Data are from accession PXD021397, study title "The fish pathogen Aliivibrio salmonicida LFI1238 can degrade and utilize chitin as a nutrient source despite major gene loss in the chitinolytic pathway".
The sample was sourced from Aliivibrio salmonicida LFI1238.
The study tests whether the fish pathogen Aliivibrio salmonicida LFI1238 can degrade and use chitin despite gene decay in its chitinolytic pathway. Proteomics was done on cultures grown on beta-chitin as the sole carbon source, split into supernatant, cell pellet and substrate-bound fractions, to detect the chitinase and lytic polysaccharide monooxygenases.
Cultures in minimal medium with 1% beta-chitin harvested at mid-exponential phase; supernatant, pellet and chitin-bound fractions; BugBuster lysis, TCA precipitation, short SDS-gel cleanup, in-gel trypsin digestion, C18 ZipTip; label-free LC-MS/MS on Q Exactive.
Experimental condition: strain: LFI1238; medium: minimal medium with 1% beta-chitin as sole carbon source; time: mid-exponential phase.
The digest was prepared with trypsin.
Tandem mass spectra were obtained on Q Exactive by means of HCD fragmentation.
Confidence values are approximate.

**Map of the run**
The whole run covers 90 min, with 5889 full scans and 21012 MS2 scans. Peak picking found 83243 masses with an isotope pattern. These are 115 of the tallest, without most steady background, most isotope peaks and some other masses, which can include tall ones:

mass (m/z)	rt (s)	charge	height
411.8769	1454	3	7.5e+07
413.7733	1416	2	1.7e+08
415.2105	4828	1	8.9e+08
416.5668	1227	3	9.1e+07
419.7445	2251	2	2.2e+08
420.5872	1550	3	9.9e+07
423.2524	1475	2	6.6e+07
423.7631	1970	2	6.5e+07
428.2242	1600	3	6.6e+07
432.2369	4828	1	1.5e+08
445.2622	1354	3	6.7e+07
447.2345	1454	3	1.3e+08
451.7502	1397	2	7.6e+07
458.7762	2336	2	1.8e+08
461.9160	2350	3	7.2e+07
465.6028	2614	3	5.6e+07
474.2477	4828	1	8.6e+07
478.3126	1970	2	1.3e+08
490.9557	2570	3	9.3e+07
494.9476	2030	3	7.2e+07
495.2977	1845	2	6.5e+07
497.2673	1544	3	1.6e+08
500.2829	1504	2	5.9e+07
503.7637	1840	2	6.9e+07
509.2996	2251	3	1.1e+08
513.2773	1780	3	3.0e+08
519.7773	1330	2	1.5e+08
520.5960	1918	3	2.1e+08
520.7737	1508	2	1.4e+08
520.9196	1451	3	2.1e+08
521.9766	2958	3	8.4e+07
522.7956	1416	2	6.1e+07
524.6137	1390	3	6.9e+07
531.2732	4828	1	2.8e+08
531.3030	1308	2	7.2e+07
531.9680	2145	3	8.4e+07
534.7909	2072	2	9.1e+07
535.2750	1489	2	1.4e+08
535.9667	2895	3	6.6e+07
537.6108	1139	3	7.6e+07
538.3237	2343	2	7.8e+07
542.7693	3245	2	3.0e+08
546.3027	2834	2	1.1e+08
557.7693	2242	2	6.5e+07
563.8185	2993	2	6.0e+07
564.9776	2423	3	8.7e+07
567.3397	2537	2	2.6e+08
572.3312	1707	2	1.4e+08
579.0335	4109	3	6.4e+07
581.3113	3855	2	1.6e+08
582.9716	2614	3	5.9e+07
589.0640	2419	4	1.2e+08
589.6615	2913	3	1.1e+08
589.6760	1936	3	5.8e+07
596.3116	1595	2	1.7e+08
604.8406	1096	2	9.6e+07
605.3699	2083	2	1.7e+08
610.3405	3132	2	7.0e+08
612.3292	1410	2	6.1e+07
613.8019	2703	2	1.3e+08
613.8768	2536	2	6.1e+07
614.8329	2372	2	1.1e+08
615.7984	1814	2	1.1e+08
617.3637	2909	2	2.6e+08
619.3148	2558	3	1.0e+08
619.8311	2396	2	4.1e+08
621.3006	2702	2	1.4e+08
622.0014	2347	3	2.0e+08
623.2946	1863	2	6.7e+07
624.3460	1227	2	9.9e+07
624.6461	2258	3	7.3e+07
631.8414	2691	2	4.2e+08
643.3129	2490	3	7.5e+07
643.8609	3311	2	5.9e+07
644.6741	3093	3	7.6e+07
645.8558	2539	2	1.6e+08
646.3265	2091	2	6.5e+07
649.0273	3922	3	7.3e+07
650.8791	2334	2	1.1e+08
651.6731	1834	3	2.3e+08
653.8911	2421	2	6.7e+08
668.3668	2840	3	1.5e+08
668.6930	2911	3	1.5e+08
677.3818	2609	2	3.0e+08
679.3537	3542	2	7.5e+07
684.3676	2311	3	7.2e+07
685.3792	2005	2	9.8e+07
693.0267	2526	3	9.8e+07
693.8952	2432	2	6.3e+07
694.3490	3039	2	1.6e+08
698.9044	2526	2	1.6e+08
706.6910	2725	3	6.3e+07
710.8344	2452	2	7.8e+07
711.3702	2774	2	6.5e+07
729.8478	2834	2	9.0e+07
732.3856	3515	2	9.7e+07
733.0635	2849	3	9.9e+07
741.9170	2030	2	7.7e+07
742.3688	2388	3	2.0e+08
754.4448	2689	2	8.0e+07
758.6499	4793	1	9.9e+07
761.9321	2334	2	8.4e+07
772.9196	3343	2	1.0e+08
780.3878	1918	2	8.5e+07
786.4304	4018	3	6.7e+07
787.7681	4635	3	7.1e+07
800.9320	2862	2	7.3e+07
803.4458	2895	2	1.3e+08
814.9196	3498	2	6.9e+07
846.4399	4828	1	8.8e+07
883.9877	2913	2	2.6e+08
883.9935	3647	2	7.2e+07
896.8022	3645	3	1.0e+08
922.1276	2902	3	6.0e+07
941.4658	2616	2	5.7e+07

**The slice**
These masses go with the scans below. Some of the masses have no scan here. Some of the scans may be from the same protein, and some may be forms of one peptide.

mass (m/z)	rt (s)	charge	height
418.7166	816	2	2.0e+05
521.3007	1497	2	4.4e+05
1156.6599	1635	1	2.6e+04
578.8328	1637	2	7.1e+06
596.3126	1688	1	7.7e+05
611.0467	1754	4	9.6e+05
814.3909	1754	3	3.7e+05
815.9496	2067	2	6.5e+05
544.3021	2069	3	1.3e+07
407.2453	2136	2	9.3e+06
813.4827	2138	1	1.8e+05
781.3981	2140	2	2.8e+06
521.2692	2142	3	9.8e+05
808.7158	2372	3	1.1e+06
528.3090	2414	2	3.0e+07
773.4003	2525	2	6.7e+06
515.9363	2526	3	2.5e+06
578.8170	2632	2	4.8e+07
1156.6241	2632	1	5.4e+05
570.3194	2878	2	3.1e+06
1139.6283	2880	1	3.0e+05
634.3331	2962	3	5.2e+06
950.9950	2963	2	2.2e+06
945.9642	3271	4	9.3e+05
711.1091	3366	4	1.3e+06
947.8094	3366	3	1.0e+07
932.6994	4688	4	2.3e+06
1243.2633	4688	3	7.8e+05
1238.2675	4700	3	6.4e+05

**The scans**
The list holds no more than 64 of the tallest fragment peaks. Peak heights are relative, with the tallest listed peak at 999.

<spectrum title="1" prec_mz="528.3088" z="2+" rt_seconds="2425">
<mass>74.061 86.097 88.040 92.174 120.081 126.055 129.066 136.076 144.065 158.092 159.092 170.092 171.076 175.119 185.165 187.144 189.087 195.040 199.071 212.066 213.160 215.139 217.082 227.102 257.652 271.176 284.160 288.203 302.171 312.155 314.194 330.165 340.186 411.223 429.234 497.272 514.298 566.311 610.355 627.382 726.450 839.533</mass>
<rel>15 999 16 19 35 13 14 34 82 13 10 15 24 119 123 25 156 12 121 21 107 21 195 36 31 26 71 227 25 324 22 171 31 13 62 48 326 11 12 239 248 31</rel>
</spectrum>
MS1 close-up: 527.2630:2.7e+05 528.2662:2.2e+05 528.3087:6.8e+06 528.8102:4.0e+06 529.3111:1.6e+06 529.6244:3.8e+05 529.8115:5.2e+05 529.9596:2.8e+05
Explained peaks: 175.119 -> y1; 288.203 -> y2; 514.298 -> y4; 257.652 -> y4++; 627.382 -> y5; 314.194 -> y5++; 726.450 -> y6; 839.533 -> y7; 217.082 -> b2; 330.165 -> b3; 429.234 -> b4; 158.092 -> y1-NH3; 271.176 -> y2-NH3; 497.272 -> y4-NH3; 610.355 -> y5-NH3; 199.071 -> b2-H2O; 312.155 -> b3-H2O; 411.223 -> b4-H2O; 88.040 -> a1; 189.087 -> a2; 302.171 -> a3; 185.165 -> int IV-CO; 187.144 -> int TI-CO; 213.160 -> int IV; 215.139 -> int TI; 227.102 -> int PE; 340.186 -> int LPE; 74.061 -> Imm-T; 86.097 -> Imm-L/I
Best hit: DTIVLPEIR
Confidence in the match: secure, 99%

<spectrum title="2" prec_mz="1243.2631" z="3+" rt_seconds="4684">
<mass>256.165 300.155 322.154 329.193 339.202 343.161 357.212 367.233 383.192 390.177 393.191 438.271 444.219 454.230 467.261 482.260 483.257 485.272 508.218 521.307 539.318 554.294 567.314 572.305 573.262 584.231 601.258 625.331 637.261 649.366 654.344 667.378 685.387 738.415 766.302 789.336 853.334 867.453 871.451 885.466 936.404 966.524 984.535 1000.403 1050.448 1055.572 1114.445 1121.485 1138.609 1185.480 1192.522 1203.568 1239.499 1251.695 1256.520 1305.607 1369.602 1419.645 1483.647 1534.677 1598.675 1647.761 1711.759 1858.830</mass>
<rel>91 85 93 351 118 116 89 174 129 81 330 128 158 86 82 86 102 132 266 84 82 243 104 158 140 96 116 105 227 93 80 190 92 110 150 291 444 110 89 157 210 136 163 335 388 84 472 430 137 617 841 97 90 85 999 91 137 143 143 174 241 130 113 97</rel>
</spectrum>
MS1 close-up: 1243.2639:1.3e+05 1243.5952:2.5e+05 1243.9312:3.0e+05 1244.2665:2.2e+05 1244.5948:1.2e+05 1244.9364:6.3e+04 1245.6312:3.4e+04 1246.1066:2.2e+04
Explained peaks: 322.154 -> y2; 393.191 -> y3; 508.218 -> y4; 637.261 -> y5; 766.302 -> y6; 853.334 -> y7; 1000.403 -> y8; 1114.445 -> y9; 1185.480 -> y10; 1256.520 -> y11; 1369.602 -> y12; 1483.647 -> y13; 1598.675 -> y14; 1711.759 -> y15; 1858.830 -> y16; 256.165 -> b3; 357.212 -> b4; 485.272 -> b5; 572.305 -> b6; 685.387 -> b7; 885.466 -> b9; 984.535 -> b10; 1055.572 -> b11; 329.193 -> y3-CH4SO; 444.219 -> y4-CH4SO; 573.262 -> y5-CH4SO; 789.336 -> y7-CH4SO; 936.404 -> y8-CH4SO; 1050.448 -> y9-CH4SO; 1121.485 -> y10-CH4SO; 1192.522 -> y11-CH4SO; 1239.499 -> y11-NH3; 1305.607 -> y12-CH4SO; 1419.645 -> y13-CH4SO; 1534.677 -> y14-CH4SO; 1647.761 -> y15-CH4SO; 339.202 -> b4-H2O; 467.261 -> b5-H2O; 554.294 -> b6-H2O; 667.378 -> b7-H2O; 738.415 -> b8-H2O; 867.453 -> b9-H2O; 966.524 -> b10-H2O; 1138.609 -> b12-H2O; 1251.695 -> b13-H2O; 300.155 -> int AEV; 343.161 -> int LDN; 390.177 -> int NQF
Best hit: LAATQSIAEVATLSAEANQFLDNIAANFSEEDAM[+15.9949]R
Confidence in the match: secure, 99%

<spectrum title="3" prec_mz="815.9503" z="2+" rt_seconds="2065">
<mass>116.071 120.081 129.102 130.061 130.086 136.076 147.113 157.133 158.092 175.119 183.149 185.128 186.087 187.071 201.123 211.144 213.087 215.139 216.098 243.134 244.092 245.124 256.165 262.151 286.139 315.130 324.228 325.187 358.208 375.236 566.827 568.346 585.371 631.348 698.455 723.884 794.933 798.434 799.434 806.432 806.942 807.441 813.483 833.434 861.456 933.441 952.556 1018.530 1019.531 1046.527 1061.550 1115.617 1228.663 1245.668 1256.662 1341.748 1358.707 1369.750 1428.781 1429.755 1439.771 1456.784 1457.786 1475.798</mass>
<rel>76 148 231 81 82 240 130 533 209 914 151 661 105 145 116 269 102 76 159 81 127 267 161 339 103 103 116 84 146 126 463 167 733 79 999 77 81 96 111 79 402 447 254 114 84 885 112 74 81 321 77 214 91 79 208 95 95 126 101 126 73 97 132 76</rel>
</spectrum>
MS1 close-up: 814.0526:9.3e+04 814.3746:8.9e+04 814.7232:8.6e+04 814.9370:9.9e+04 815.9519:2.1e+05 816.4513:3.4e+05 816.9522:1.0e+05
Explained peaks: 175.119 -> y1; 262.151 -> y2; 375.236 -> y3; 585.371 -> y5; 698.455 -> y6; 813.483 -> y7; 566.827 -> y9++; 631.348 -> y10++; 723.884 -> y12++; 185.128 -> b2; 256.165 -> b3; 933.441 -> b8; 1046.527 -> b9; 1256.662 -> b11; 1369.750 -> b12; 1456.784 -> b13; 158.092 -> y1-NH3; 245.124 -> y2-NH3; 358.208 -> y3-NH3; 568.346 -> y5-NH3; 952.556 -> y8-NH3; 1115.617 -> y9-NH3; 1358.707 -> y11-NH3; 1429.755 -> y12-NH3; 157.133 -> a2; 1018.530 -> a9; 1228.663 -> a11; 1341.748 -> a12; 1428.781 -> a13; 806.942 -> precursor-H2O++; 807.441 -> precursor-NH3++; 183.149 -> int IP-CO; 186.087 -> int AN; 201.123 -> int LS; 211.144 -> int IP; 216.098 -> int NE-CO; 244.092 -> int NE; 315.130 -> int ANE; 324.228 -> int IPL; 136.076 -> Imm-Y; 1019.531 -> a9 isotope; 1457.786 -> b13 isotope
Best hit: ALANEYRDIPLLSR
Confidence in the match: secure, 99%

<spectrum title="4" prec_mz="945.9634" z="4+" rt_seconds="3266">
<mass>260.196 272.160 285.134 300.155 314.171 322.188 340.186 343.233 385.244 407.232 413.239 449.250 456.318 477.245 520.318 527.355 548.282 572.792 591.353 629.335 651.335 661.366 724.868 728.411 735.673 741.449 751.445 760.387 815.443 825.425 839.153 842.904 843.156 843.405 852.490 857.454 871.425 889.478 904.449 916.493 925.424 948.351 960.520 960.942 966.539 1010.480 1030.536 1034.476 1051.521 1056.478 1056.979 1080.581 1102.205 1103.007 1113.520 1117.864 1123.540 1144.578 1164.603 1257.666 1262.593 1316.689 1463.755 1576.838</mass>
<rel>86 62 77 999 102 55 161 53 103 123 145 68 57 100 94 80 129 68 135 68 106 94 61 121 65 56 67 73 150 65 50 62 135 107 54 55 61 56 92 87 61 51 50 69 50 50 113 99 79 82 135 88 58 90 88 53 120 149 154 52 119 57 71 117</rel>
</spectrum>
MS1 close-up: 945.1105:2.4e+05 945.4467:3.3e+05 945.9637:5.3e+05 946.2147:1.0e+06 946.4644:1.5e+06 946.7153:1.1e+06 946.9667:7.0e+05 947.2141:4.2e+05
Explained peaks: 260.196 -> y2; 407.232 -> y3; 520.318 -> y4; 591.353 -> y5; 728.411 -> y6; 815.443 -> y7; 916.493 -> y8; 1030.536 -> y9; 1144.578 -> y10; 572.792 -> y10++; 1257.666 -> y11; 629.335 -> y11++; 925.424 -> y16++; 960.942 -> y17++; 1034.476 -> y18++; 1103.007 -> y19++; 735.673 -> y19+++; 1010.480 -> y26+++; 1123.540 -> y29+++; 300.155 -> b3; 413.239 -> b4; 889.478 -> b8; 960.520 -> b9; 1316.689 -> b12; 1463.755 -> b13; 1576.838 -> b14; 857.454 -> b15++; 1262.593 -> b22++; 343.233 -> y3-CH4SO; 456.318 -> y4-CH4SO; 527.355 -> y5-CH4SO; 751.445 -> y7-CH4SO; 852.490 -> y8-CH4SO; 966.539 -> y9-CH4SO; 1080.581 -> y10-CH4SO; 272.160 -> a3; 385.244 -> a4; 285.134 -> int HF; 314.171 -> int AEL; 322.188 -> int LHA; 340.186 -> int ELP; 477.245 -> int PELH; 548.282 -> int PELHA; 661.366 -> int PELHAI
Best hit: VAELPELHAINEFIHFAC[+57.0215]TSEDINNTSHALM[+15.9949]LK
Confidence in the match: secure, 99%

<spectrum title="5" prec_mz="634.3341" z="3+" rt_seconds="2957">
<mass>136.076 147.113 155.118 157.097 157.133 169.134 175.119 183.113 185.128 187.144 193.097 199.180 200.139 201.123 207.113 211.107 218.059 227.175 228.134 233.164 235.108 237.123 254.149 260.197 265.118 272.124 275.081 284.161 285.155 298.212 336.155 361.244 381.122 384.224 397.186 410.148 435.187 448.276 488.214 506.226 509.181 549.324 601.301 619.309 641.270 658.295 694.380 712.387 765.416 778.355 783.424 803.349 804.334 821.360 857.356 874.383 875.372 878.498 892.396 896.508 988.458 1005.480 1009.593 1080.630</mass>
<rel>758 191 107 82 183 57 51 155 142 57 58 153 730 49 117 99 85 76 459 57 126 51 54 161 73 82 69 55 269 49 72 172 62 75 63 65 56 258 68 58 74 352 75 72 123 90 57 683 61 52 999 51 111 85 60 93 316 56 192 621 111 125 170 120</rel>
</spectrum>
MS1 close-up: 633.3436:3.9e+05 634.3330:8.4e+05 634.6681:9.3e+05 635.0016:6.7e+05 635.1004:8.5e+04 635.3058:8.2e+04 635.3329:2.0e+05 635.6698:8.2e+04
Explained peaks: 147.113 -> y1; 260.197 -> y2; 361.244 -> y3; 448.276 -> y4; 549.324 -> y5; 712.387 -> y6; 783.424 -> y7; 896.508 -> y8; 1009.593 -> y9; 1080.630 -> y10; 228.134 -> b2; 285.155 -> b3; 384.224 -> b4; 658.295 -> b7; 821.360 -> b8; 892.396 -> b9; 1005.480 -> b10; 694.380 -> y6-H2O; 765.416 -> y7-H2O; 878.498 -> y8-H2O; 211.107 -> b2-NH3; 641.270 -> b7-NH3; 803.349 -> b8-H2O; 804.334 -> b8-NH3; 874.383 -> b9-H2O; 875.372 -> b9-NH3; 988.458 -> b10-NH3; 200.139 -> a2; 157.097 -> int GV; 157.133 -> int AI-CO; 185.128 -> int AI; 199.180 -> int II-CO; 207.113 -> int YA-CO; 218.059 -> int GC[+57.0215]; 227.175 -> int II; 235.108 -> int YA; 237.123 -> int YT-CO; 265.118 -> int YT; 275.081 -> int GC[+57.0215]G; 298.212 -> int AII; 336.155 -> int AYT; 381.122 -> int C[+57.0215]GY; 136.076 -> Imm-Y
Best hit: NLGVGC[+57.0215]GYAIIAYTSTLK
Confidence in the match: secure, 99%

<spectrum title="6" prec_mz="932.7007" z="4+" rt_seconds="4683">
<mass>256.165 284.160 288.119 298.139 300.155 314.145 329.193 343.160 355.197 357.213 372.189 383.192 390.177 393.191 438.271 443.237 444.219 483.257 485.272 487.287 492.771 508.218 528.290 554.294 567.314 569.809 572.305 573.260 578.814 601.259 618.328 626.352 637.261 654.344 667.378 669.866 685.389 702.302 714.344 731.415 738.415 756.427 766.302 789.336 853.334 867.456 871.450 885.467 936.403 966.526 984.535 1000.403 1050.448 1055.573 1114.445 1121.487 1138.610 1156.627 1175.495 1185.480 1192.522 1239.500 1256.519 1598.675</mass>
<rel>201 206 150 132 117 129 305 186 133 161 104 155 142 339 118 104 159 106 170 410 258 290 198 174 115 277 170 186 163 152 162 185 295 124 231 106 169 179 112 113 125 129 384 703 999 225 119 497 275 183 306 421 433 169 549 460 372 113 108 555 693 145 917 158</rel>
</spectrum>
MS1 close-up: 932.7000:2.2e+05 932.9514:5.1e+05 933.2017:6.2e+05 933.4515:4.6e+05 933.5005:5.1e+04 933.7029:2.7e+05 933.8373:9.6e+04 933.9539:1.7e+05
The same neutral mass as scan 2, at another charge and at about the same time. Recurring here: scan 2's y5, y6, y7, y8, y9, y10, y11 and y14.
Explained peaks: 393.191 -> y3; 508.218 -> y4; 637.261 -> y5; 766.302 -> y6; 853.334 -> y7; 1000.403 -> y8; 1114.445 -> y9; 1185.480 -> y10; 1256.519 -> y11; 1598.675 -> y14; 256.165 -> b3; 357.213 -> b4; 485.272 -> b5; 572.305 -> b6; 685.389 -> b7; 756.427 -> b8; 885.467 -> b9; 984.535 -> b10; 1055.573 -> b11; 1156.627 -> b12; 329.193 -> y3-CH4SO; 444.219 -> y4-CH4SO; 573.260 -> y5-CH4SO; 702.302 -> y6-CH4SO; 789.336 -> y7-CH4SO; 936.403 -> y8-CH4SO; 1050.448 -> y9-CH4SO; 1121.487 -> y10-CH4SO; 1192.522 -> y11-CH4SO; 1239.500 -> y11-NH3; 554.294 -> b6-H2O; 667.378 -> b7-H2O; 738.415 -> b8-H2O; 867.456 -> b9-H2O; 966.526 -> b10-H2O; 1138.610 -> b12-H2O; 288.119 -> int SAE; 300.155 -> int AEV; 314.145 -> int ANQ; 343.160 -> int LDN; 372.189 -> int AATQ; 390.177 -> int NQF
Best hit: LAATQSIAEVATLSAEANQFLDNIAANFSEEDAM[+15.9949]R
Confidence in the match: secure, 99%

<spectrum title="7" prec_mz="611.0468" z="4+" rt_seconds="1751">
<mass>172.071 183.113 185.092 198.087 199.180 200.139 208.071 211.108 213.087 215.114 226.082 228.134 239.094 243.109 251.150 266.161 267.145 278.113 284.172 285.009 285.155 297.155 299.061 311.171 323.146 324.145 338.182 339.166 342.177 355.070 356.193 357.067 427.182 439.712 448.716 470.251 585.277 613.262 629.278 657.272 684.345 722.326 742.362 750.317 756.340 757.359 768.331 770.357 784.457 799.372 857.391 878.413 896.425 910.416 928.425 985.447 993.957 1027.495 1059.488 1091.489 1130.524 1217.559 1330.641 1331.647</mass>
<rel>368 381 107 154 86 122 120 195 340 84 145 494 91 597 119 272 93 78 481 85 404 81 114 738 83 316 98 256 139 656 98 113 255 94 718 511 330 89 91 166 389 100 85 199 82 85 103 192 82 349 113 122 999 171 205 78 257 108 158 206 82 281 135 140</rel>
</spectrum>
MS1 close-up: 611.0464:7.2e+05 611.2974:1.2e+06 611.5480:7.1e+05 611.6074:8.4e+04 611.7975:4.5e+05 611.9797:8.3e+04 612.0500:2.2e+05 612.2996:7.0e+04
Explained peaks: 284.172 -> y2; 470.251 -> y3; 585.277 -> y4; 684.345 -> y5; 799.372 -> y6; 896.425 -> y7; 448.716 -> y7++; 1059.488 -> y8; 1130.524 -> y9; 1217.559 -> y10; 1330.641 -> y11; 993.957 -> y17++; 228.134 -> b2; 285.155 -> b3; 356.193 -> b4; 266.161 -> y2-H2O; 878.413 -> y7-H2O; 439.712 -> y7-H2O++; 985.447 -> y17-NH3++; 211.108 -> b2-NH3; 267.145 -> b3-H2O; 338.182 -> b4-H2O; 339.166 -> b4-NH3; 200.139 -> a2; 172.071 -> int NG; 185.092 -> int PD-CO; 213.087 -> int PD; 243.109 -> int NGA; 251.150 -> int HL; 278.113 -> int NY; 323.146 -> int NAH; 324.145 -> int WH; 342.177 -> int NGAV; 427.182 -> int PDVD; 613.262 -> int PDVDW; 750.317 -> int PDVDWH; 1331.647 -> y11 isotope
Best hit: INGAVGNYNAHLSAYPDVDWHK
Confidence in the match: secure, 99%

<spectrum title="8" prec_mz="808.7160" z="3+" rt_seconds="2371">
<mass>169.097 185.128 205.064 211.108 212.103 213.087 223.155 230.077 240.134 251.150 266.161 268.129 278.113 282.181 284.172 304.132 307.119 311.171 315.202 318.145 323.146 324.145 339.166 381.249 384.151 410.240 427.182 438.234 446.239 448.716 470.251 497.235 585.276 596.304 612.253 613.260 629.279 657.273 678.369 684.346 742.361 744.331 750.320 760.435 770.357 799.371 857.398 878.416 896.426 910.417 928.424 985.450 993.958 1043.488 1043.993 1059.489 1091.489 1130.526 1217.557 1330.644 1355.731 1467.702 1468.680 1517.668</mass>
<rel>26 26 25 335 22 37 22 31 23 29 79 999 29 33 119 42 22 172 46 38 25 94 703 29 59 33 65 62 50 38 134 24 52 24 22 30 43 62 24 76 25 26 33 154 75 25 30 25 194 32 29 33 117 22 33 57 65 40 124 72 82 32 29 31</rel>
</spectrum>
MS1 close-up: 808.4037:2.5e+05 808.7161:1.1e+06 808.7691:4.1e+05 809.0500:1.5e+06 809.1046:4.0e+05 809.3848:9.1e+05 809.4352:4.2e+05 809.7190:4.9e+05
Relative to scan 7, the neutral mass is about 17.03 Da lighter. Shared peaks include that scan's y6, y7, y7++, y8, y9, y10, y11 and y17++. Shifted by that mass: that scan's b2 to 211.108, b3 to 268.129, b4 to 339.166.
Explained peaks: 284.172 -> y2; 470.251 -> y3; 585.276 -> y4; 684.346 -> y5; 799.371 -> y6; 896.426 -> y7; 448.716 -> y7++; 1059.489 -> y8; 1130.526 -> y9; 1217.557 -> y10; 1330.644 -> y11; 1467.702 -> y12; 993.958 -> y17++; 1043.488 -> y18++; 211.108 -> b2; 268.129 -> b3; 339.166 -> b4; 438.234 -> b5; 266.161 -> y2-H2O; 878.416 -> y7-H2O; 985.450 -> y17-NH3++; 240.134 -> a3; 311.171 -> a4; 410.240 -> a5; 213.087 -> int PD; 223.155 -> int HL-CO; 251.150 -> int HL; 278.113 -> int NY; 323.146 -> int NAH; 324.145 -> int WH; 427.182 -> int PDVD; 613.260 -> int PDVDW; 750.320 -> int PDVDWH; 1043.993 -> y18++ isotope
Best hit: IN[-17.0265]GAVGNYNAHLSAYPDVDWHK
Confidence in the match: favoured, 75%

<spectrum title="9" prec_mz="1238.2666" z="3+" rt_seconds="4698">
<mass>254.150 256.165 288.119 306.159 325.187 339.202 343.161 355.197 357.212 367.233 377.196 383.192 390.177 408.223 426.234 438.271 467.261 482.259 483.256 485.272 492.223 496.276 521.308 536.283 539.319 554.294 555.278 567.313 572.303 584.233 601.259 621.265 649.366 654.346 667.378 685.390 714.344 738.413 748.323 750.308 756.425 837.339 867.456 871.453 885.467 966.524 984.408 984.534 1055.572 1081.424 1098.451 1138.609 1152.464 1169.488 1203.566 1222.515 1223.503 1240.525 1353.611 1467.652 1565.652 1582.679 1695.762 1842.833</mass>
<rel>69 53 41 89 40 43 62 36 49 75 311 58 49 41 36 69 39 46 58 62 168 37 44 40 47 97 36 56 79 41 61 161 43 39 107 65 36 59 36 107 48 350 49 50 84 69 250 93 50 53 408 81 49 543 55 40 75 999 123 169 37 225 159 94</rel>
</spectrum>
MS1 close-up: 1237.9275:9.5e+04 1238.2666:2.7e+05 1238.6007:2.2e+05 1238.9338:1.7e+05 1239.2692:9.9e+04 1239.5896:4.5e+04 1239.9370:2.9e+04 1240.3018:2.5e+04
Explained peaks: 306.159 -> y2; 377.196 -> y3; 492.223 -> y4; 621.265 -> y5; 750.308 -> y6; 837.339 -> y7; 984.408 -> y8; 1098.451 -> y9; 1169.488 -> y10; 1240.525 -> y11; 1353.611 -> y12; 1467.652 -> y13; 1582.679 -> y14; 1695.762 -> y15; 1842.833 -> y16; 256.165 -> b3; 357.212 -> b4; 485.272 -> b5; 572.303 -> b6; 685.390 -> b7; 756.425 -> b8; 885.467 -> b9; 984.534 -> b10; 1055.572 -> b11; 1081.424 -> y9-NH3; 1152.464 -> y10-NH3; 1222.515 -> y11-H2O; 1223.503 -> y11-NH3; 1565.652 -> y14-NH3; 339.202 -> b4-H2O; 467.261 -> b5-H2O; 554.294 -> b6-H2O; 555.278 -> b6-NH3; 667.378 -> b7-H2O; 738.413 -> b8-H2O; 867.456 -> b9-H2O; 966.524 -> b10-H2O; 1138.609 -> b12-H2O; 288.119 -> int SAE; 343.161 -> int LDN; 390.177 -> int NQF
Best hit: LAATQSIAEVATLSAEANQFLDNIAANFSEEDAMR at M+1
Confidence in the match: secure, 98%

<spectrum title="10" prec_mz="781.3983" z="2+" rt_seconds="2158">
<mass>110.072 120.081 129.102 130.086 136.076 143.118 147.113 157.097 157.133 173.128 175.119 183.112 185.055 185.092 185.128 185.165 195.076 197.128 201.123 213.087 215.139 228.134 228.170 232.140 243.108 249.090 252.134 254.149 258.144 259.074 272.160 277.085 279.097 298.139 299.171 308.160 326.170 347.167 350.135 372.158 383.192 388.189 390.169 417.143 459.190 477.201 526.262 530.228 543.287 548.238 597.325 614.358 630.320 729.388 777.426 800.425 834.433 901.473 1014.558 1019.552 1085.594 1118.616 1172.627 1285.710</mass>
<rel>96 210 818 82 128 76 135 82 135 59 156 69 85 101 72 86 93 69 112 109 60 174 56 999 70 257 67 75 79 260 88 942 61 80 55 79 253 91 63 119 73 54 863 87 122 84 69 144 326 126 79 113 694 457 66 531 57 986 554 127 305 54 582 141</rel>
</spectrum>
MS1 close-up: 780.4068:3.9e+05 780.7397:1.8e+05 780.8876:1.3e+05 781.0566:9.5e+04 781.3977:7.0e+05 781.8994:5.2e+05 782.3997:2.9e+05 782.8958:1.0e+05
Explained peaks: 175.119 -> y1; 232.140 -> y2; 347.167 -> y3; 543.287 -> y5; 630.320 -> y6; 729.388 -> y7; 800.425 -> y8; 901.473 -> y9; 1014.558 -> y10; 1085.594 -> y11; 1172.627 -> y12; 1285.710 -> y13; 277.085 -> b2; 390.169 -> b3; 477.201 -> b4; 548.238 -> b5; 526.262 -> y5-NH3; 213.087 -> b2-CH4SO; 259.074 -> b2-H2O; 326.170 -> b3-CH4SO; 372.158 -> b3-H2O; 459.190 -> b4-H2O; 530.228 -> b5-H2O; 597.325 -> b6-CH4SO; 249.090 -> a2; 157.097 -> int SP-CO; 157.133 -> int AL-CO; 173.128 -> int LS-CO; 183.112 -> int LS-H2O; 185.092 -> int SP; 185.128 -> int AL; 197.128 -> int PV; 201.123 -> int LS; 215.139 -> int LT; 254.149 -> int LSA-H2O; 258.144 -> int AVS; 272.160 -> int LSA
Best hit: M[+15.9949]ELSALTAVSPVDGR
Confidence in the match: secure, 99%
Looks chimeric with: DSNQVEIYPIAGTR/2 at m/z 781.89, with 614.358 -> y6; 777.426 -> y7; 1019.552 -> y9; 1118.616 -> y10

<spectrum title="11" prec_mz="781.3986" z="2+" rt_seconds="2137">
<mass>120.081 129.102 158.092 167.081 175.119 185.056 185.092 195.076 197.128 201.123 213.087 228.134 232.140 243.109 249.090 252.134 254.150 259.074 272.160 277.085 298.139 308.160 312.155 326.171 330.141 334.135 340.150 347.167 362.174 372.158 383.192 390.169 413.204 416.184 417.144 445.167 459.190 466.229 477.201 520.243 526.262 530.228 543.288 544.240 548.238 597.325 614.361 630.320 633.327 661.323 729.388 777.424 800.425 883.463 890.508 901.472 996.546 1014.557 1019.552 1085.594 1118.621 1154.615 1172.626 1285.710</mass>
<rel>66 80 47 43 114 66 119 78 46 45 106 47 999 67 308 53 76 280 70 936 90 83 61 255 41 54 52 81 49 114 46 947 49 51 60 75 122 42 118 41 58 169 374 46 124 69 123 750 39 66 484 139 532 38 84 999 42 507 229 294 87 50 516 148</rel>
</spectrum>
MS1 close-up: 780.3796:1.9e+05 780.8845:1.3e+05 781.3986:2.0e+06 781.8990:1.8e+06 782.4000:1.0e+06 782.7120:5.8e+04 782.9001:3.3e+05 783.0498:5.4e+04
The same precursor as scan 10 and at about the same time. The peaks in common include scan 10's y6, y7, y8, y9, y10, y11, y12 and y13.
Explained peaks: 175.119 -> y1; 232.140 -> y2; 347.167 -> y3; 543.288 -> y5; 630.320 -> y6; 729.388 -> y7; 800.425 -> y8; 901.472 -> y9; 1014.557 -> y10; 1085.594 -> y11; 1172.626 -> y12; 1285.710 -> y13; 277.085 -> b2; 390.169 -> b3; 477.201 -> b4; 548.238 -> b5; 661.323 -> b6; 158.092 -> y1-NH3; 330.141 -> y3-NH3; 526.262 -> y5-NH3; 883.463 -> y9-H2O; 996.546 -> y10-H2O; 1154.615 -> y12-H2O; 213.087 -> b2-CH4SO; 259.074 -> b2-H2O; 326.171 -> b3-CH4SO; 372.158 -> b3-H2O; 413.204 -> b4-CH4SO; 459.190 -> b4-H2O; 530.228 -> b5-H2O; 597.325 -> b6-CH4SO; 249.090 -> a2; 362.174 -> a3; 520.243 -> a5; 633.327 -> a6; 167.081 -> int SP-H2O; 185.092 -> int SP; 197.128 -> int PV; 201.123 -> int LS; 254.150 -> int LSA-H2O; 272.160 -> int LSA; 312.155 -> int PVD
Best hit: M[+15.9949]ELSALTAVSPVDGR
Confidence in the match: secure, 99%
Looks chimeric with: DSNQVEIYPIAGTR/2 at m/z 781.89, with 445.167 -> b4; 544.240 -> b5; 614.361 -> y6; 777.424 -> y7; 890.508 -> y8; 1019.552 -> y9; 1118.621 -> y10

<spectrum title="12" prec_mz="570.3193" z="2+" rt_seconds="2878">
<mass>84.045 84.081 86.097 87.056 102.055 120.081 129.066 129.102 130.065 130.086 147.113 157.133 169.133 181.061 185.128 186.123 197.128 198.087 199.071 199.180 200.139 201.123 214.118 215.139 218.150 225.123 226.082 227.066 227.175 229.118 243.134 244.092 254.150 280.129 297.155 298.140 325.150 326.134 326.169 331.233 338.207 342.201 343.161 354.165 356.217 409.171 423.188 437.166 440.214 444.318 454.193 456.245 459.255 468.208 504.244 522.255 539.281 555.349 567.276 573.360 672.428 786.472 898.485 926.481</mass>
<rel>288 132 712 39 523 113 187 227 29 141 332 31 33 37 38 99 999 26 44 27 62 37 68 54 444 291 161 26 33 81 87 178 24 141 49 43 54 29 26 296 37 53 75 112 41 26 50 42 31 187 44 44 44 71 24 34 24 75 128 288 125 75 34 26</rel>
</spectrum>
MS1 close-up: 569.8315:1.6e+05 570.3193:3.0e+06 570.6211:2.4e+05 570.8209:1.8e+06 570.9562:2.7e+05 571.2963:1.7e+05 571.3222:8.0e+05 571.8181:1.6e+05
Explained peaks: 147.113 -> y1; 218.150 -> y2; 331.233 -> y3; 444.318 -> y4; 573.360 -> y5; 672.428 -> y6; 786.472 -> y7; 225.123 -> b2; 354.165 -> b3; 468.208 -> b4; 567.276 -> b5; 129.102 -> y1-H2O; 130.086 -> y1-NH3; 200.139 -> y2-H2O; 201.123 -> y2-NH3; 555.349 -> y5-H2O; 898.485 -> y8-NH3; 84.045 -> a1; 197.128 -> a2; 326.169 -> a3; 440.214 -> a4; 539.281 -> a5; 157.133 -> int LA-CO; 185.128 -> int LA; 186.123 -> int NV-CO; 199.180 -> int IL-CO; 214.118 -> int NV; 215.139 -> int IE-CO; 226.082 -> int EN-H2O; 227.175 -> int IL; 229.118 -> int VE; 243.134 -> int IE; 244.092 -> int EN; 325.150 -> int ENV-H2O; 338.207 -> int EIL-H2O; 342.201 -> int VEI; 343.161 -> int ENV; 356.217 -> int EIL; 456.245 -> int IENV; 84.081 -> Imm-K-NH3; 86.097 -> Imm-L/I; 87.056 -> Imm-N; 102.055 -> Imm-E
Best hit: [-17.0265]-QIENVEILAK
Confidence in the match: secure, 99%

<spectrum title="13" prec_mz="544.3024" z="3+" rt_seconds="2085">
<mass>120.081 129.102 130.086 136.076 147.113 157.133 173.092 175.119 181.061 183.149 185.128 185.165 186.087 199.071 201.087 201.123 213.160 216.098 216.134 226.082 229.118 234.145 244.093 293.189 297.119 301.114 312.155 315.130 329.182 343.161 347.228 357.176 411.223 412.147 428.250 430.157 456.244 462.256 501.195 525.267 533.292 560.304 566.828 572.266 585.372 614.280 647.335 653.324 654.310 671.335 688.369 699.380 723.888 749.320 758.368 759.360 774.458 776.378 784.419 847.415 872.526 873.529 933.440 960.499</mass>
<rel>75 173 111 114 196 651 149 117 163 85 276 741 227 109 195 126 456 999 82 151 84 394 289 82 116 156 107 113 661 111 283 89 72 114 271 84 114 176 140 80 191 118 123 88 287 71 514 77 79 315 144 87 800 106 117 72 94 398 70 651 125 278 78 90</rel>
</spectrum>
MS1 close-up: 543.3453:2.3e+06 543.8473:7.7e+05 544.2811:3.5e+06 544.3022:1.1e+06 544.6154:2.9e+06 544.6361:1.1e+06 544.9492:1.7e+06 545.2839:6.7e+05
The same neutral mass as scan 3, at another charge and at about the same time. The peaks in common include scan 3's b2, b8, y1, y5, y9++ and y12++.
Explained peaks: 175.119 -> y1; 585.372 -> y5; 293.189 -> y5++; 566.828 -> y9++; 688.369 -> y11++; 723.888 -> y12++; 185.128 -> b2; 933.440 -> b8; 157.133 -> a2; 136.076 -> Imm-Y
Best hit: ALANEYRDIPLLSR
Confidence in the match: probable, 90%
Looks chimeric with: SQLVDQIAENADISK/3 at m/z 544.28, with 147.113 -> y1; 216.098 -> b2; 234.145 -> y2; 329.182 -> b3; 347.228 -> y3; 428.250 -> b4; 462.256 -> y4; 533.292 -> y5; 647.335 -> y6; 671.335 -> b6; 776.378 -> y7; 784.419 -> b7; 847.415 -> y8; 960.499 -> y9

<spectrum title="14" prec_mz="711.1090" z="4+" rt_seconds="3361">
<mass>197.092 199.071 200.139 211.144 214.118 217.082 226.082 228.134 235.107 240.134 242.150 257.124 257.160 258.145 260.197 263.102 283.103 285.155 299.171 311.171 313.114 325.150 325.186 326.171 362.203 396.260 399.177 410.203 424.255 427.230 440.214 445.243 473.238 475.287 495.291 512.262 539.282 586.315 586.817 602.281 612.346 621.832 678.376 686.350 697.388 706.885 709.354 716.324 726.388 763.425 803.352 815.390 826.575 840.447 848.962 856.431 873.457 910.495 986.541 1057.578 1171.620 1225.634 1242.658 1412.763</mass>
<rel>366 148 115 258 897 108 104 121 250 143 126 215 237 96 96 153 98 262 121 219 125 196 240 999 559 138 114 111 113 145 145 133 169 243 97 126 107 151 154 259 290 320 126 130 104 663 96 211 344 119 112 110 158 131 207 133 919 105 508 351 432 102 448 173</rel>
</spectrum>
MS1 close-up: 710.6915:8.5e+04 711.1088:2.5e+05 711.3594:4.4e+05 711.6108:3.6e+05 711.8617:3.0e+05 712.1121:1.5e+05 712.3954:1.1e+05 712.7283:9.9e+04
Explained peaks: 362.203 -> y3; 475.287 -> y4; 612.346 -> y5; 726.388 -> y6; 873.457 -> y7; 986.541 -> y8; 1057.578 -> y9; 1171.620 -> y10; 586.315 -> y10++; 1242.658 -> y11; 621.832 -> y11++; 678.376 -> y12++; 1412.763 -> y13; 706.885 -> y13++; 763.425 -> y14++; 848.962 -> y16++; 214.118 -> b2; 311.171 -> b3; 424.255 -> b4; 539.282 -> b5; 686.350 -> b6; 815.390 -> b7; 257.160 -> y2-H2O; 258.145 -> y2-NH3; 856.431 -> y7-NH3; 1225.634 -> y11-NH3; 840.447 -> y16-NH3++; 197.092 -> b2-NH3; 396.260 -> a4; 199.071 -> int SE-H2O; 200.139 -> int NL-CO; 211.144 -> int PI; 217.082 -> int SE; 228.134 -> int NL; 235.107 -> int DF-CO; 242.150 -> int GLA; 257.124 -> int ANA; 263.102 -> int DF; 285.155 -> int GNL; 299.171 -> int LAN; 325.186 -> int NPI; 326.171 -> int PID; 399.177 -> int FNH; 440.214 -> int NPID; 473.238 -> int PIDF; 512.262 -> int IFNH; 602.281 -> int PIDFE; 716.324 -> int PIDFEN; 586.817 -> y10++ isotope
Best hit: VNPIDFENSEGNLGLANAIFNHLSQK
Confidence in the match: secure, 99%

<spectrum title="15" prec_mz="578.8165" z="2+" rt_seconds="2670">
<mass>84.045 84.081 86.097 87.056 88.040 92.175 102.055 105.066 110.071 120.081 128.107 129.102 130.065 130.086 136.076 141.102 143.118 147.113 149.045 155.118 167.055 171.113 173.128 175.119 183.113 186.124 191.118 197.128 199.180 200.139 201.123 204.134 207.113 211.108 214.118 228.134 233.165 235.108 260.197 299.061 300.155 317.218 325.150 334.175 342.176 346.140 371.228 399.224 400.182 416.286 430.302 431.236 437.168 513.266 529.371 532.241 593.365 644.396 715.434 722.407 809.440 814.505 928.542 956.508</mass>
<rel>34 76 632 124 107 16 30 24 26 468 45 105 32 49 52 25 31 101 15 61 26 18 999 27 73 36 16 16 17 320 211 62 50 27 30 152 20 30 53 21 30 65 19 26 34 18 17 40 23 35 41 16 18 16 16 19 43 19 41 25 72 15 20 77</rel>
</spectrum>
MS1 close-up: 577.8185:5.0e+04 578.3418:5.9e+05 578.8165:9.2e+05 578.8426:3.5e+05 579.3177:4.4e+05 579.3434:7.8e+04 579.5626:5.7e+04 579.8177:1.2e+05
Explained peaks: 147.113 -> y1; 260.197 -> y2; 430.302 -> y4; 593.365 -> y5; 722.407 -> y6; 809.440 -> y7; 956.508 -> y8; 201.123 -> b2; 129.102 -> y1-H2O; 130.086 -> y1-NH3; 183.113 -> b2-H2O; 173.128 -> a2; 143.118 -> int GL-CO; 171.113 -> int GL; 207.113 -> int FS-CO; 235.108 -> int FS; 334.175 -> int YGL; 437.168 -> int SEYG; 84.045 -> Imm-E-H2O; 84.081 -> Imm-K-NH3; 86.097 -> Imm-L/I; 102.055 -> Imm-E; 120.081 -> Imm-F; 136.076 -> Imm-Y
Best hit: SIFSEYGLLK
Confidence in the match: secure, 99%
Looks chimeric with: NLNVADIVLGK/2 at m/z 578.34, with 204.134 -> y2; 228.134 -> b2; 317.218 -> y3; 342.176 -> b3; 416.286 -> y4; 529.371 -> y5; 644.396 -> y6; 715.434 -> y7; 814.505 -> y8; 928.542 -> y9

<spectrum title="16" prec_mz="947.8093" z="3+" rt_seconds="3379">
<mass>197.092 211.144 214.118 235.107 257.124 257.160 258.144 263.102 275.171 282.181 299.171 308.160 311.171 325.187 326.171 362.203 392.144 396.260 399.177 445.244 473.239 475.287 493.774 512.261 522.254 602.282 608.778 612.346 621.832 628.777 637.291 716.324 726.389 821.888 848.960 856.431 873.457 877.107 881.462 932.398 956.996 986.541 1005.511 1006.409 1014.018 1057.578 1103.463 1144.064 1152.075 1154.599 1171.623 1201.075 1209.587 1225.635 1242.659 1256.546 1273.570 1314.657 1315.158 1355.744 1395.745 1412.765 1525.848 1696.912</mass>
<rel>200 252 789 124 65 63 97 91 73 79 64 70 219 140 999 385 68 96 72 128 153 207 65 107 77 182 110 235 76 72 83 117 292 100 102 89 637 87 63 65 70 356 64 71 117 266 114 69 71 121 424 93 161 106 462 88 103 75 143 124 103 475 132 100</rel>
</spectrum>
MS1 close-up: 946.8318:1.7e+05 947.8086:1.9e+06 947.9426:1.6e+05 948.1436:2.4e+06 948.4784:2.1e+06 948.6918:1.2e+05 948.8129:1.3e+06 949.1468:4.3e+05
The same neutral mass as scan 14, at another charge and at about the same time. The peaks in common include that scan's y7, y8, y9, y10, y11, y11++, y13 and y16++.
Explained peaks: 275.171 -> y2; 362.203 -> y3; 475.287 -> y4; 612.346 -> y5; 726.389 -> y6; 873.457 -> y7; 986.541 -> y8; 493.774 -> y8++; 1057.578 -> y9; 1171.623 -> y10; 1242.659 -> y11; 621.832 -> y11++; 1355.744 -> y12; 1412.765 -> y13; 1525.848 -> y14; 1696.912 -> y16; 848.960 -> y16++; 956.996 -> y18++; 1014.018 -> y19++; 1152.075 -> y21++; 1209.587 -> y22++; 1314.657 -> y24++; 214.118 -> b2; 311.171 -> b3; 257.160 -> y2-H2O; 258.144 -> y2-NH3; 856.431 -> y7-NH3; 1154.599 -> y10-NH3; 1225.635 -> y11-NH3; 1395.745 -> y13-NH3; 1005.511 -> y19-NH3++; 1201.075 -> y22-NH3++; 197.092 -> b2-NH3; 522.254 -> b5-NH3; 211.144 -> int PI; 235.107 -> int DF-CO; 257.124 -> int ANA; 263.102 -> int DF; 299.171 -> int LAN; 325.187 -> int NPI; 326.171 -> int PID; 392.144 -> int DFE; 399.177 -> int FNH; 473.239 -> int PIDF; 512.261 -> int IFNH; 602.282 -> int PIDFE; 716.324 -> int PIDFEN; 1315.158 -> y24++ isotope
Best hit: VNPIDFENSEGNLGLANAIFNHLSQK
Confidence in the match: secure, 99%

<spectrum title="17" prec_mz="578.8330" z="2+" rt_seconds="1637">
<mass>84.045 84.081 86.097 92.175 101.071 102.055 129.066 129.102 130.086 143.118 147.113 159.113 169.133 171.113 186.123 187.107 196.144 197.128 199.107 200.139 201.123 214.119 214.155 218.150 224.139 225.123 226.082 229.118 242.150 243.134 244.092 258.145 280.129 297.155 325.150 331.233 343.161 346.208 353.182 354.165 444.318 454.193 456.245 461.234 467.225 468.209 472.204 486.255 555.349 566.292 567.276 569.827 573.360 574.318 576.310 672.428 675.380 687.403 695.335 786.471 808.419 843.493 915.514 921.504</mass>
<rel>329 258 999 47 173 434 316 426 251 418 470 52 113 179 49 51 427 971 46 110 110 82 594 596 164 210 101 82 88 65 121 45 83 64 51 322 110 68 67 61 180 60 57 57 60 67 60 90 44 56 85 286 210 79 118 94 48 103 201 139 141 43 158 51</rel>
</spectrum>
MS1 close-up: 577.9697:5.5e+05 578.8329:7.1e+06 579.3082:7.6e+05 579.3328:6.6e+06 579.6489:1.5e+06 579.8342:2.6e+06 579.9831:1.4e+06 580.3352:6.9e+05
Compared with scan 12, the neutral mass is about 17.03 Da heavier. Recurring here: scan 12's y1, y2, y3, y4, y5, y6 and y7. Moved by the same mass: that scan's b2 to 242.150.
Explained peaks: 147.113 -> y1; 218.150 -> y2; 331.233 -> y3; 444.318 -> y4; 573.360 -> y5; 672.428 -> y6; 786.471 -> y7; 915.514 -> y8; 242.150 -> b2; 129.102 -> y1-H2O; 130.086 -> y1-NH3; 200.139 -> y2-H2O; 201.123 -> y2-NH3; 555.349 -> y5-H2O; 224.139 -> b2-H2O; 225.123 -> b2-NH3; 353.182 -> b3-H2O; 354.165 -> b3-NH3; 467.225 -> b4-H2O; 468.209 -> b4-NH3; 566.292 -> b5-H2O; 567.276 -> b5-NH3; 695.335 -> b6-H2O; 808.419 -> b7-H2O; 921.504 -> b8-H2O; 101.071 -> a1; 214.155 -> a2; 569.827 -> precursor-H2O++; 186.123 -> int NV-CO; 214.119 -> int NV; 226.082 -> int EN-H2O; 229.118 -> int VE; 243.134 -> int IE; 244.092 -> int EN; 325.150 -> int ENV-H2O; 343.161 -> int ENV; 456.245 -> int IENV; 472.204 -> int ENVE; 84.045 -> Imm-E-H2O; 84.081 -> Imm-K-NH3; 86.097 -> Imm-L/I; 102.055 -> Imm-E
Best hit: QIENVEILAK
Confidence in the match: secure, 99%

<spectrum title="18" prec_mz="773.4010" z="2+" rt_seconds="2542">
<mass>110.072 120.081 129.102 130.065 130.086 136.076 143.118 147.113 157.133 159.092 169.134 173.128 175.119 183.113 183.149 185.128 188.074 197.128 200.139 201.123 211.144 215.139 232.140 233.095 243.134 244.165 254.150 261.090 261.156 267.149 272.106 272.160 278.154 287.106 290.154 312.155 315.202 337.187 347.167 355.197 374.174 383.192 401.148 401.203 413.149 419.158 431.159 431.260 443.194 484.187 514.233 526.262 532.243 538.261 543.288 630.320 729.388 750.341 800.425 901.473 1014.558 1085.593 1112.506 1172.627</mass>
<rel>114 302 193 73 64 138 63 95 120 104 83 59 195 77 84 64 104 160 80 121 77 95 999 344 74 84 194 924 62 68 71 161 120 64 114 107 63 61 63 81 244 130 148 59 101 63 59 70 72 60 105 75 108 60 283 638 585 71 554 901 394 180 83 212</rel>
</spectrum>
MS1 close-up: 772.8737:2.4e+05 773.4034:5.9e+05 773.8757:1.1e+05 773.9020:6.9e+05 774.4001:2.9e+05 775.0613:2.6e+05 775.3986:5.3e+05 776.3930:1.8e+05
Against scan 10, the neutral mass is about 15.99 Da lighter. Shared peaks include scan 10's y5, y6, y7, y8, y9, y10, y11 and y12. Shifted by that mass: scan 10's b2 to 261.090, b3 to 374.174, b5 to 532.243.
Explained peaks: 175.119 -> y1; 232.140 -> y2; 347.167 -> y3; 543.288 -> y5; 630.320 -> y6; 729.388 -> y7; 800.425 -> y8; 901.473 -> y9; 1014.558 -> y10; 1085.593 -> y11; 1172.627 -> y12; 261.090 -> b2; 374.174 -> b3; 532.243 -> b5; 526.262 -> y5-NH3; 443.194 -> b4-H2O; 514.233 -> b5-H2O; 233.095 -> a2; 157.133 -> int AL-CO; 169.134 -> int PV-CO; 173.128 -> int LS-CO; 183.113 -> int LS-H2O; 185.128 -> int AL; 197.128 -> int PV; 201.123 -> int LS; 215.139 -> int LT; 243.134 -> int EL; 254.150 -> int LSA-H2O; 272.160 -> int LSA; 312.155 -> int PVD; 355.197 -> int AVSP; 401.203 -> int ELSA
Best hit: MELSALTAVSPVDGR
Confidence in the match: secure, 99%

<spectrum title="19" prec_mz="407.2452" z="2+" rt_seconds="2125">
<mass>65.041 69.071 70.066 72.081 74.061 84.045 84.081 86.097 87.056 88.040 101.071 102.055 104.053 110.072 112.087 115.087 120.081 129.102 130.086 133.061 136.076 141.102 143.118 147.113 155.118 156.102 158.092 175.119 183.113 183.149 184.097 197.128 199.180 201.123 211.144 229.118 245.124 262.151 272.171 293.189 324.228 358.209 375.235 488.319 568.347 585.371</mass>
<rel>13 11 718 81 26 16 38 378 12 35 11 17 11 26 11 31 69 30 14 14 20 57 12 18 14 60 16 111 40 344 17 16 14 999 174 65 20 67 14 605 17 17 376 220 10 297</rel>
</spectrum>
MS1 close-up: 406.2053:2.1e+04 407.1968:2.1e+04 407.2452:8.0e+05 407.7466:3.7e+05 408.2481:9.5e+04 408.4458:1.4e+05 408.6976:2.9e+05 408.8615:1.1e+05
Relative to scan 13, this peptide measures about 817.41 Da lighter. Shared peaks include scan 13's y1, y5 and y5++.
Explained peaks: 175.119 -> y1; 262.151 -> y2; 375.235 -> y3; 488.319 -> y4; 585.371 -> y5; 293.189 -> y5++; 229.118 -> b2; 158.092 -> y1-NH3; 245.124 -> y2-NH3; 358.209 -> y3-NH3; 568.347 -> y5-NH3; 88.040 -> a1; 201.123 -> a2; 183.149 -> int IP-CO; 211.144 -> int IP; 324.228 -> int IPL; 70.066 -> Imm-P; 86.097 -> Imm-L/I; 112.087 -> Imm-R-NH3
Best hit: DIPLLSR
Confidence in the match: secure, 99%

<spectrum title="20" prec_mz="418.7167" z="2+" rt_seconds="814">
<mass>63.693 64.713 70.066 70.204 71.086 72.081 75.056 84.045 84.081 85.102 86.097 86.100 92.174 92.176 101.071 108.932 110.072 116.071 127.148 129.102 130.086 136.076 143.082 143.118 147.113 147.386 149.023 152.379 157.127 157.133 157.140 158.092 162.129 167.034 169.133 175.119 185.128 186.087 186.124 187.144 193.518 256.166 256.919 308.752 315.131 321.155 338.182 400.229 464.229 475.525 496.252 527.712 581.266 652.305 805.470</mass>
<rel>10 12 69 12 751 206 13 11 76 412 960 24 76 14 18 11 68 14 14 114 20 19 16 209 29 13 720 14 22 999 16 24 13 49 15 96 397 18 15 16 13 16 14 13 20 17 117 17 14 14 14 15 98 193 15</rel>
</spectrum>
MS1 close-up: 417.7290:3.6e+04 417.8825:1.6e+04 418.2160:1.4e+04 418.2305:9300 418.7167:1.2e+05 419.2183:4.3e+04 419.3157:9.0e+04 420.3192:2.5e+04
Relative to scan 3, the neutral mass is about 794.47 Da lighter. Recurring here: that scan's b2, b3 and y1.
Explained peaks: 175.119 -> y1; 338.182 -> y2; 581.266 -> y4; 652.305 -> y5; 185.128 -> b2; 256.166 -> b3; 158.092 -> y1-NH3; 321.155 -> y2-NH3; 157.133 -> a2; 186.087 -> int AN; 315.131 -> int ANE; 84.045 -> Imm-E-H2O; 86.097 -> Imm-L/I; 136.076 -> Imm-Y
Best hit: ALANEYR
Confidence in the match: probable, 95%

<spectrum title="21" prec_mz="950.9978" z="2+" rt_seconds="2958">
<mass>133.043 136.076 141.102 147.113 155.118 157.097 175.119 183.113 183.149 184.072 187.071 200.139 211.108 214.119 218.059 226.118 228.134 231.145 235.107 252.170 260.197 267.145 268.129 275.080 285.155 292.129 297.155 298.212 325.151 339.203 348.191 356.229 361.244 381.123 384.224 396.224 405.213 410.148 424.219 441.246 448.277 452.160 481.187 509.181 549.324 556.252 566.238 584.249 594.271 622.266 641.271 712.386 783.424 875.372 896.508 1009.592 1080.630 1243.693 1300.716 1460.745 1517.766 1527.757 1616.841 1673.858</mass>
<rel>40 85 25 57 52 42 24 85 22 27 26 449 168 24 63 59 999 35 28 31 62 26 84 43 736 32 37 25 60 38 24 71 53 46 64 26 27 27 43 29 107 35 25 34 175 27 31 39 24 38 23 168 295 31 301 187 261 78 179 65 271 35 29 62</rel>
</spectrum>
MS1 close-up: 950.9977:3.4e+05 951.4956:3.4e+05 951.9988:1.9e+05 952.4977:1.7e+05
Same neutral mass as scan 5, at another charge and at about the same time. The peaks in common include that scan's y3, y4, y5, y6, y7, y8, y9 and y10.
Explained peaks: 147.113 -> y1; 260.197 -> y2; 361.244 -> y3; 448.277 -> y4; 549.324 -> y5; 712.386 -> y6; 783.424 -> y7; 896.508 -> y8; 1009.592 -> y9; 1080.630 -> y10; 1243.693 -> y11; 1300.716 -> y12; 1460.745 -> y13; 1517.766 -> y14; 1616.841 -> y15; 1673.858 -> y16; 228.134 -> b2; 285.155 -> b3; 384.224 -> b4; 441.246 -> b5; 211.108 -> b2-NH3; 267.145 -> b3-H2O; 268.129 -> b3-NH3; 424.219 -> b5-NH3; 584.249 -> b6-NH3; 641.271 -> b7-NH3; 875.372 -> b9-NH3; 200.139 -> a2; 356.229 -> a4; 157.097 -> int GV; 214.119 -> int GVG; 218.059 -> int GC[+57.0215]; 235.107 -> int YA; 275.080 -> int GC[+57.0215]G; 292.129 -> int GYA; 298.212 -> int AII; 348.191 -> int YAI; 381.123 -> int C[+57.0215]GY; 405.213 -> int GYAI; 452.160 -> int C[+57.0215]GYA; 133.043 -> Imm-C(cam); 136.076 -> Imm-Y
Best hit: NLGVGC[+57.0215]GYAIIAYTSTLK
Confidence in the match: secure, 99%

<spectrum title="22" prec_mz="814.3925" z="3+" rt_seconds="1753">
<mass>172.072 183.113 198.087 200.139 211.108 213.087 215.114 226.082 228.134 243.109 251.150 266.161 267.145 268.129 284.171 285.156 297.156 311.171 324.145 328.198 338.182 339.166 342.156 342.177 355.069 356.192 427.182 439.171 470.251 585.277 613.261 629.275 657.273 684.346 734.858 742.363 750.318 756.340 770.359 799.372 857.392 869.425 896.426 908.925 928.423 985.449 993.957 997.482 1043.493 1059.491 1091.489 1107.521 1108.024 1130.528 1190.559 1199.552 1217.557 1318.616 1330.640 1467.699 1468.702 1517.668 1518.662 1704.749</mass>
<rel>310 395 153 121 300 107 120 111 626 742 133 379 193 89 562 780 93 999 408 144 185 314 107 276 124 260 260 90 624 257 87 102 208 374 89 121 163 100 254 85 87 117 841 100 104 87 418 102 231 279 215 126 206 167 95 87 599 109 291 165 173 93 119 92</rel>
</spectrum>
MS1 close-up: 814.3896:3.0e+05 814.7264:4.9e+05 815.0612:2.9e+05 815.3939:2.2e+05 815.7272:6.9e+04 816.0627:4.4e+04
The same neutral mass as scan 7, at another charge and at about the same time. Shared peaks include scan 7's y5, y6, y7, y8, y9, y10, y11 and y17++.
Explained peaks: 284.171 -> y2; 470.251 -> y3; 585.277 -> y4; 684.346 -> y5; 799.372 -> y6; 896.426 -> y7; 1059.491 -> y8; 1130.528 -> y9; 1217.557 -> y10; 1330.640 -> y11; 1467.699 -> y12; 993.957 -> y17++; 1043.493 -> y18++; 1107.521 -> y20++; 228.134 -> b2; 285.156 -> b3; 356.192 -> b4; 266.161 -> y2-H2O; 1199.552 -> y10-H2O; 985.449 -> y17-NH3++; 211.108 -> b2-NH3; 267.145 -> b3-H2O; 268.129 -> b3-NH3; 338.182 -> b4-H2O; 339.166 -> b4-NH3; 200.139 -> a2; 328.198 -> a4; 172.072 -> int NG; 213.087 -> int PD; 243.109 -> int NGA; 251.150 -> int HL; 324.145 -> int WH; 342.177 -> int NGAV; 427.182 -> int PDVD; 439.171 -> int DWH; 613.261 -> int PDVDW; 750.318 -> int PDVDWH; 1108.024 -> y20++ isotope; 1468.702 -> y12 isotope
Best hit: INGAVGNYNAHLSAYPDVDWHK
Confidence in the match: secure, 99%

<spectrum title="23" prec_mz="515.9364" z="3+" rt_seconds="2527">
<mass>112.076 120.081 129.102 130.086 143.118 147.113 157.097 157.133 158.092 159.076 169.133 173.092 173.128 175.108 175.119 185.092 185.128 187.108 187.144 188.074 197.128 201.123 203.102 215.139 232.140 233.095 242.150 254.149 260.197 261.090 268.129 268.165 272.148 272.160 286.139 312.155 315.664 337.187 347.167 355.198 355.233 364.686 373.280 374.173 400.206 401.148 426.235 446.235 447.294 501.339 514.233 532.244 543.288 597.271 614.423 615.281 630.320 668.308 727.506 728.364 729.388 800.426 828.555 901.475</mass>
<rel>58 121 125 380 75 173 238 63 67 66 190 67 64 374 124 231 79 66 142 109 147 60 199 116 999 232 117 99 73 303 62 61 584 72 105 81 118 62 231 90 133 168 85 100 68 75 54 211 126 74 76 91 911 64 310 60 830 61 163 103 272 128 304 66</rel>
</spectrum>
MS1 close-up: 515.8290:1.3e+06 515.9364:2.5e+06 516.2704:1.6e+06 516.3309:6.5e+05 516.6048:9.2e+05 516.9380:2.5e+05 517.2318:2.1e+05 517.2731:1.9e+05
Same neutral mass as scan 18, at another charge and at about the same time. The peaks in common include that scan's y1, y2, y3, y5, y6, y7, y8 and y9.
Explained peaks: 175.119 -> y1; 232.140 -> y2; 347.167 -> y3; 446.235 -> y4; 543.288 -> y5; 272.148 -> y5++; 630.320 -> y6; 315.664 -> y6++; 729.388 -> y7; 800.426 -> y8; 901.475 -> y9; 261.090 -> b2; 374.173 -> b3; 532.244 -> b5; 158.092 -> y1-NH3; 514.233 -> b5-H2O; 728.364 -> b7-H2O; 233.095 -> a2; 157.097 -> int SP-CO; 157.133 -> int AL-CO; 159.076 -> int SA; 169.133 -> int PV-CO; 173.092 -> int TA; 173.128 -> int LS-CO; 185.092 -> int SP; 185.128 -> int AL; 187.108 -> int VS; 187.144 -> int LT-CO; 197.128 -> int PV; 201.123 -> int LS; 215.139 -> int LT; 254.149 -> int LSA-H2O; 272.160 -> int LSA; 312.155 -> int PVD; 355.198 -> int AVSP
Best hit: MELSALTAVSPVDGR
Confidence in the match: secure, 99%
Looks chimeric with: TTTILQLLK/2 at m/z 515.83, with 147.113 -> y1; 203.102 -> b2; 260.197 -> y2; 373.280 -> y3; 501.339 -> y4; 614.423 -> y5; 727.506 -> y6; 828.555 -> y7

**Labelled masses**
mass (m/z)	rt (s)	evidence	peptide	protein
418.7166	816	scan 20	ALANEYR	purB
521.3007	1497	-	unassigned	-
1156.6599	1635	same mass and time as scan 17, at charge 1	QIENVEILAK	purB
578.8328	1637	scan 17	QIENVEILAK	purB
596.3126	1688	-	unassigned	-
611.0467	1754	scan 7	INGAVGNYNAHLSAYPDVDWHK	purB
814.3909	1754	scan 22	INGAVGNYNAHLSAYPDVDWHK	purB
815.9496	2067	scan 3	ALANEYRDIPLLSR	purB
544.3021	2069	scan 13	ALANEYRDIPLLSR	purB
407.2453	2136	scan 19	DIPLLSR	purB
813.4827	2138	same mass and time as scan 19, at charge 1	DIPLLSR	purB
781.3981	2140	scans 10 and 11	M[+15.9949]ELSALTAVSPVDGR	purB
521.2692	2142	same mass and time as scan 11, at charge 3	M[+15.9949]ELSALTAVSPVDGR	purB
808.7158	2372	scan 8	IN[-17.0265]GAVGNYNAHLSAYPDVDWHK (uncertain)	purB, if the peptide is right
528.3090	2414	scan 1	DTIVLPEIR	purB
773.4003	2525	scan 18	MELSALTAVSPVDGR	purB
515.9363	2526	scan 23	MELSALTAVSPVDGR	purB
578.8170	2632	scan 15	SIFSEYGLLK	purB
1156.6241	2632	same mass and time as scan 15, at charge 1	SIFSEYGLLK	purB
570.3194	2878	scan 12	[-17.0265]-QIENVEILAK	purB
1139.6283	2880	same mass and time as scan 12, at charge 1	[-17.0265]-QIENVEILAK	purB
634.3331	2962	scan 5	NLGVGC[+57.0215]GYAIIAYTSTLK	purB
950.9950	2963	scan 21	NLGVGC[+57.0215]GYAIIAYTSTLK	purB
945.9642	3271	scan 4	VAELPELHAINEFIHFAC[+57.0215]TSEDINNTSHALM[+15.9949]LK	purB
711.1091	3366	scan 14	VNPIDFENSEGNLGLANAIFNHLSQK	purB
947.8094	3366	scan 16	VNPIDFENSEGNLGLANAIFNHLSQK	purB
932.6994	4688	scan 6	LAATQSIAEVATLSAEANQFLDNIAANFSEEDAM[+15.9949]R	purB
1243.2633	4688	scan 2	LAATQSIAEVATLSAEANQFLDNIAANFSEEDAM[+15.9949]R	purB
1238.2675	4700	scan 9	LAATQSIAEVATLSAEANQFLDNIAANFSEEDAMR at M+1	purB

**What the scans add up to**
- Scans 1, 2, 3, 4, 5, 6, 7, 9, 10, 11, 12, 13, 14, 15, 16, 17, 18, 19, 20, 21, 22 and 23: 12 peptides of Adenylosuccinate lyase (purB, B6EIL0). These scans cover residues 1-15, 25-34, 47-81, 104-136, 140-148, 156-169, 197-228, 303-328 and 346-363 of its 456 residues. Scan 8 may belong here too.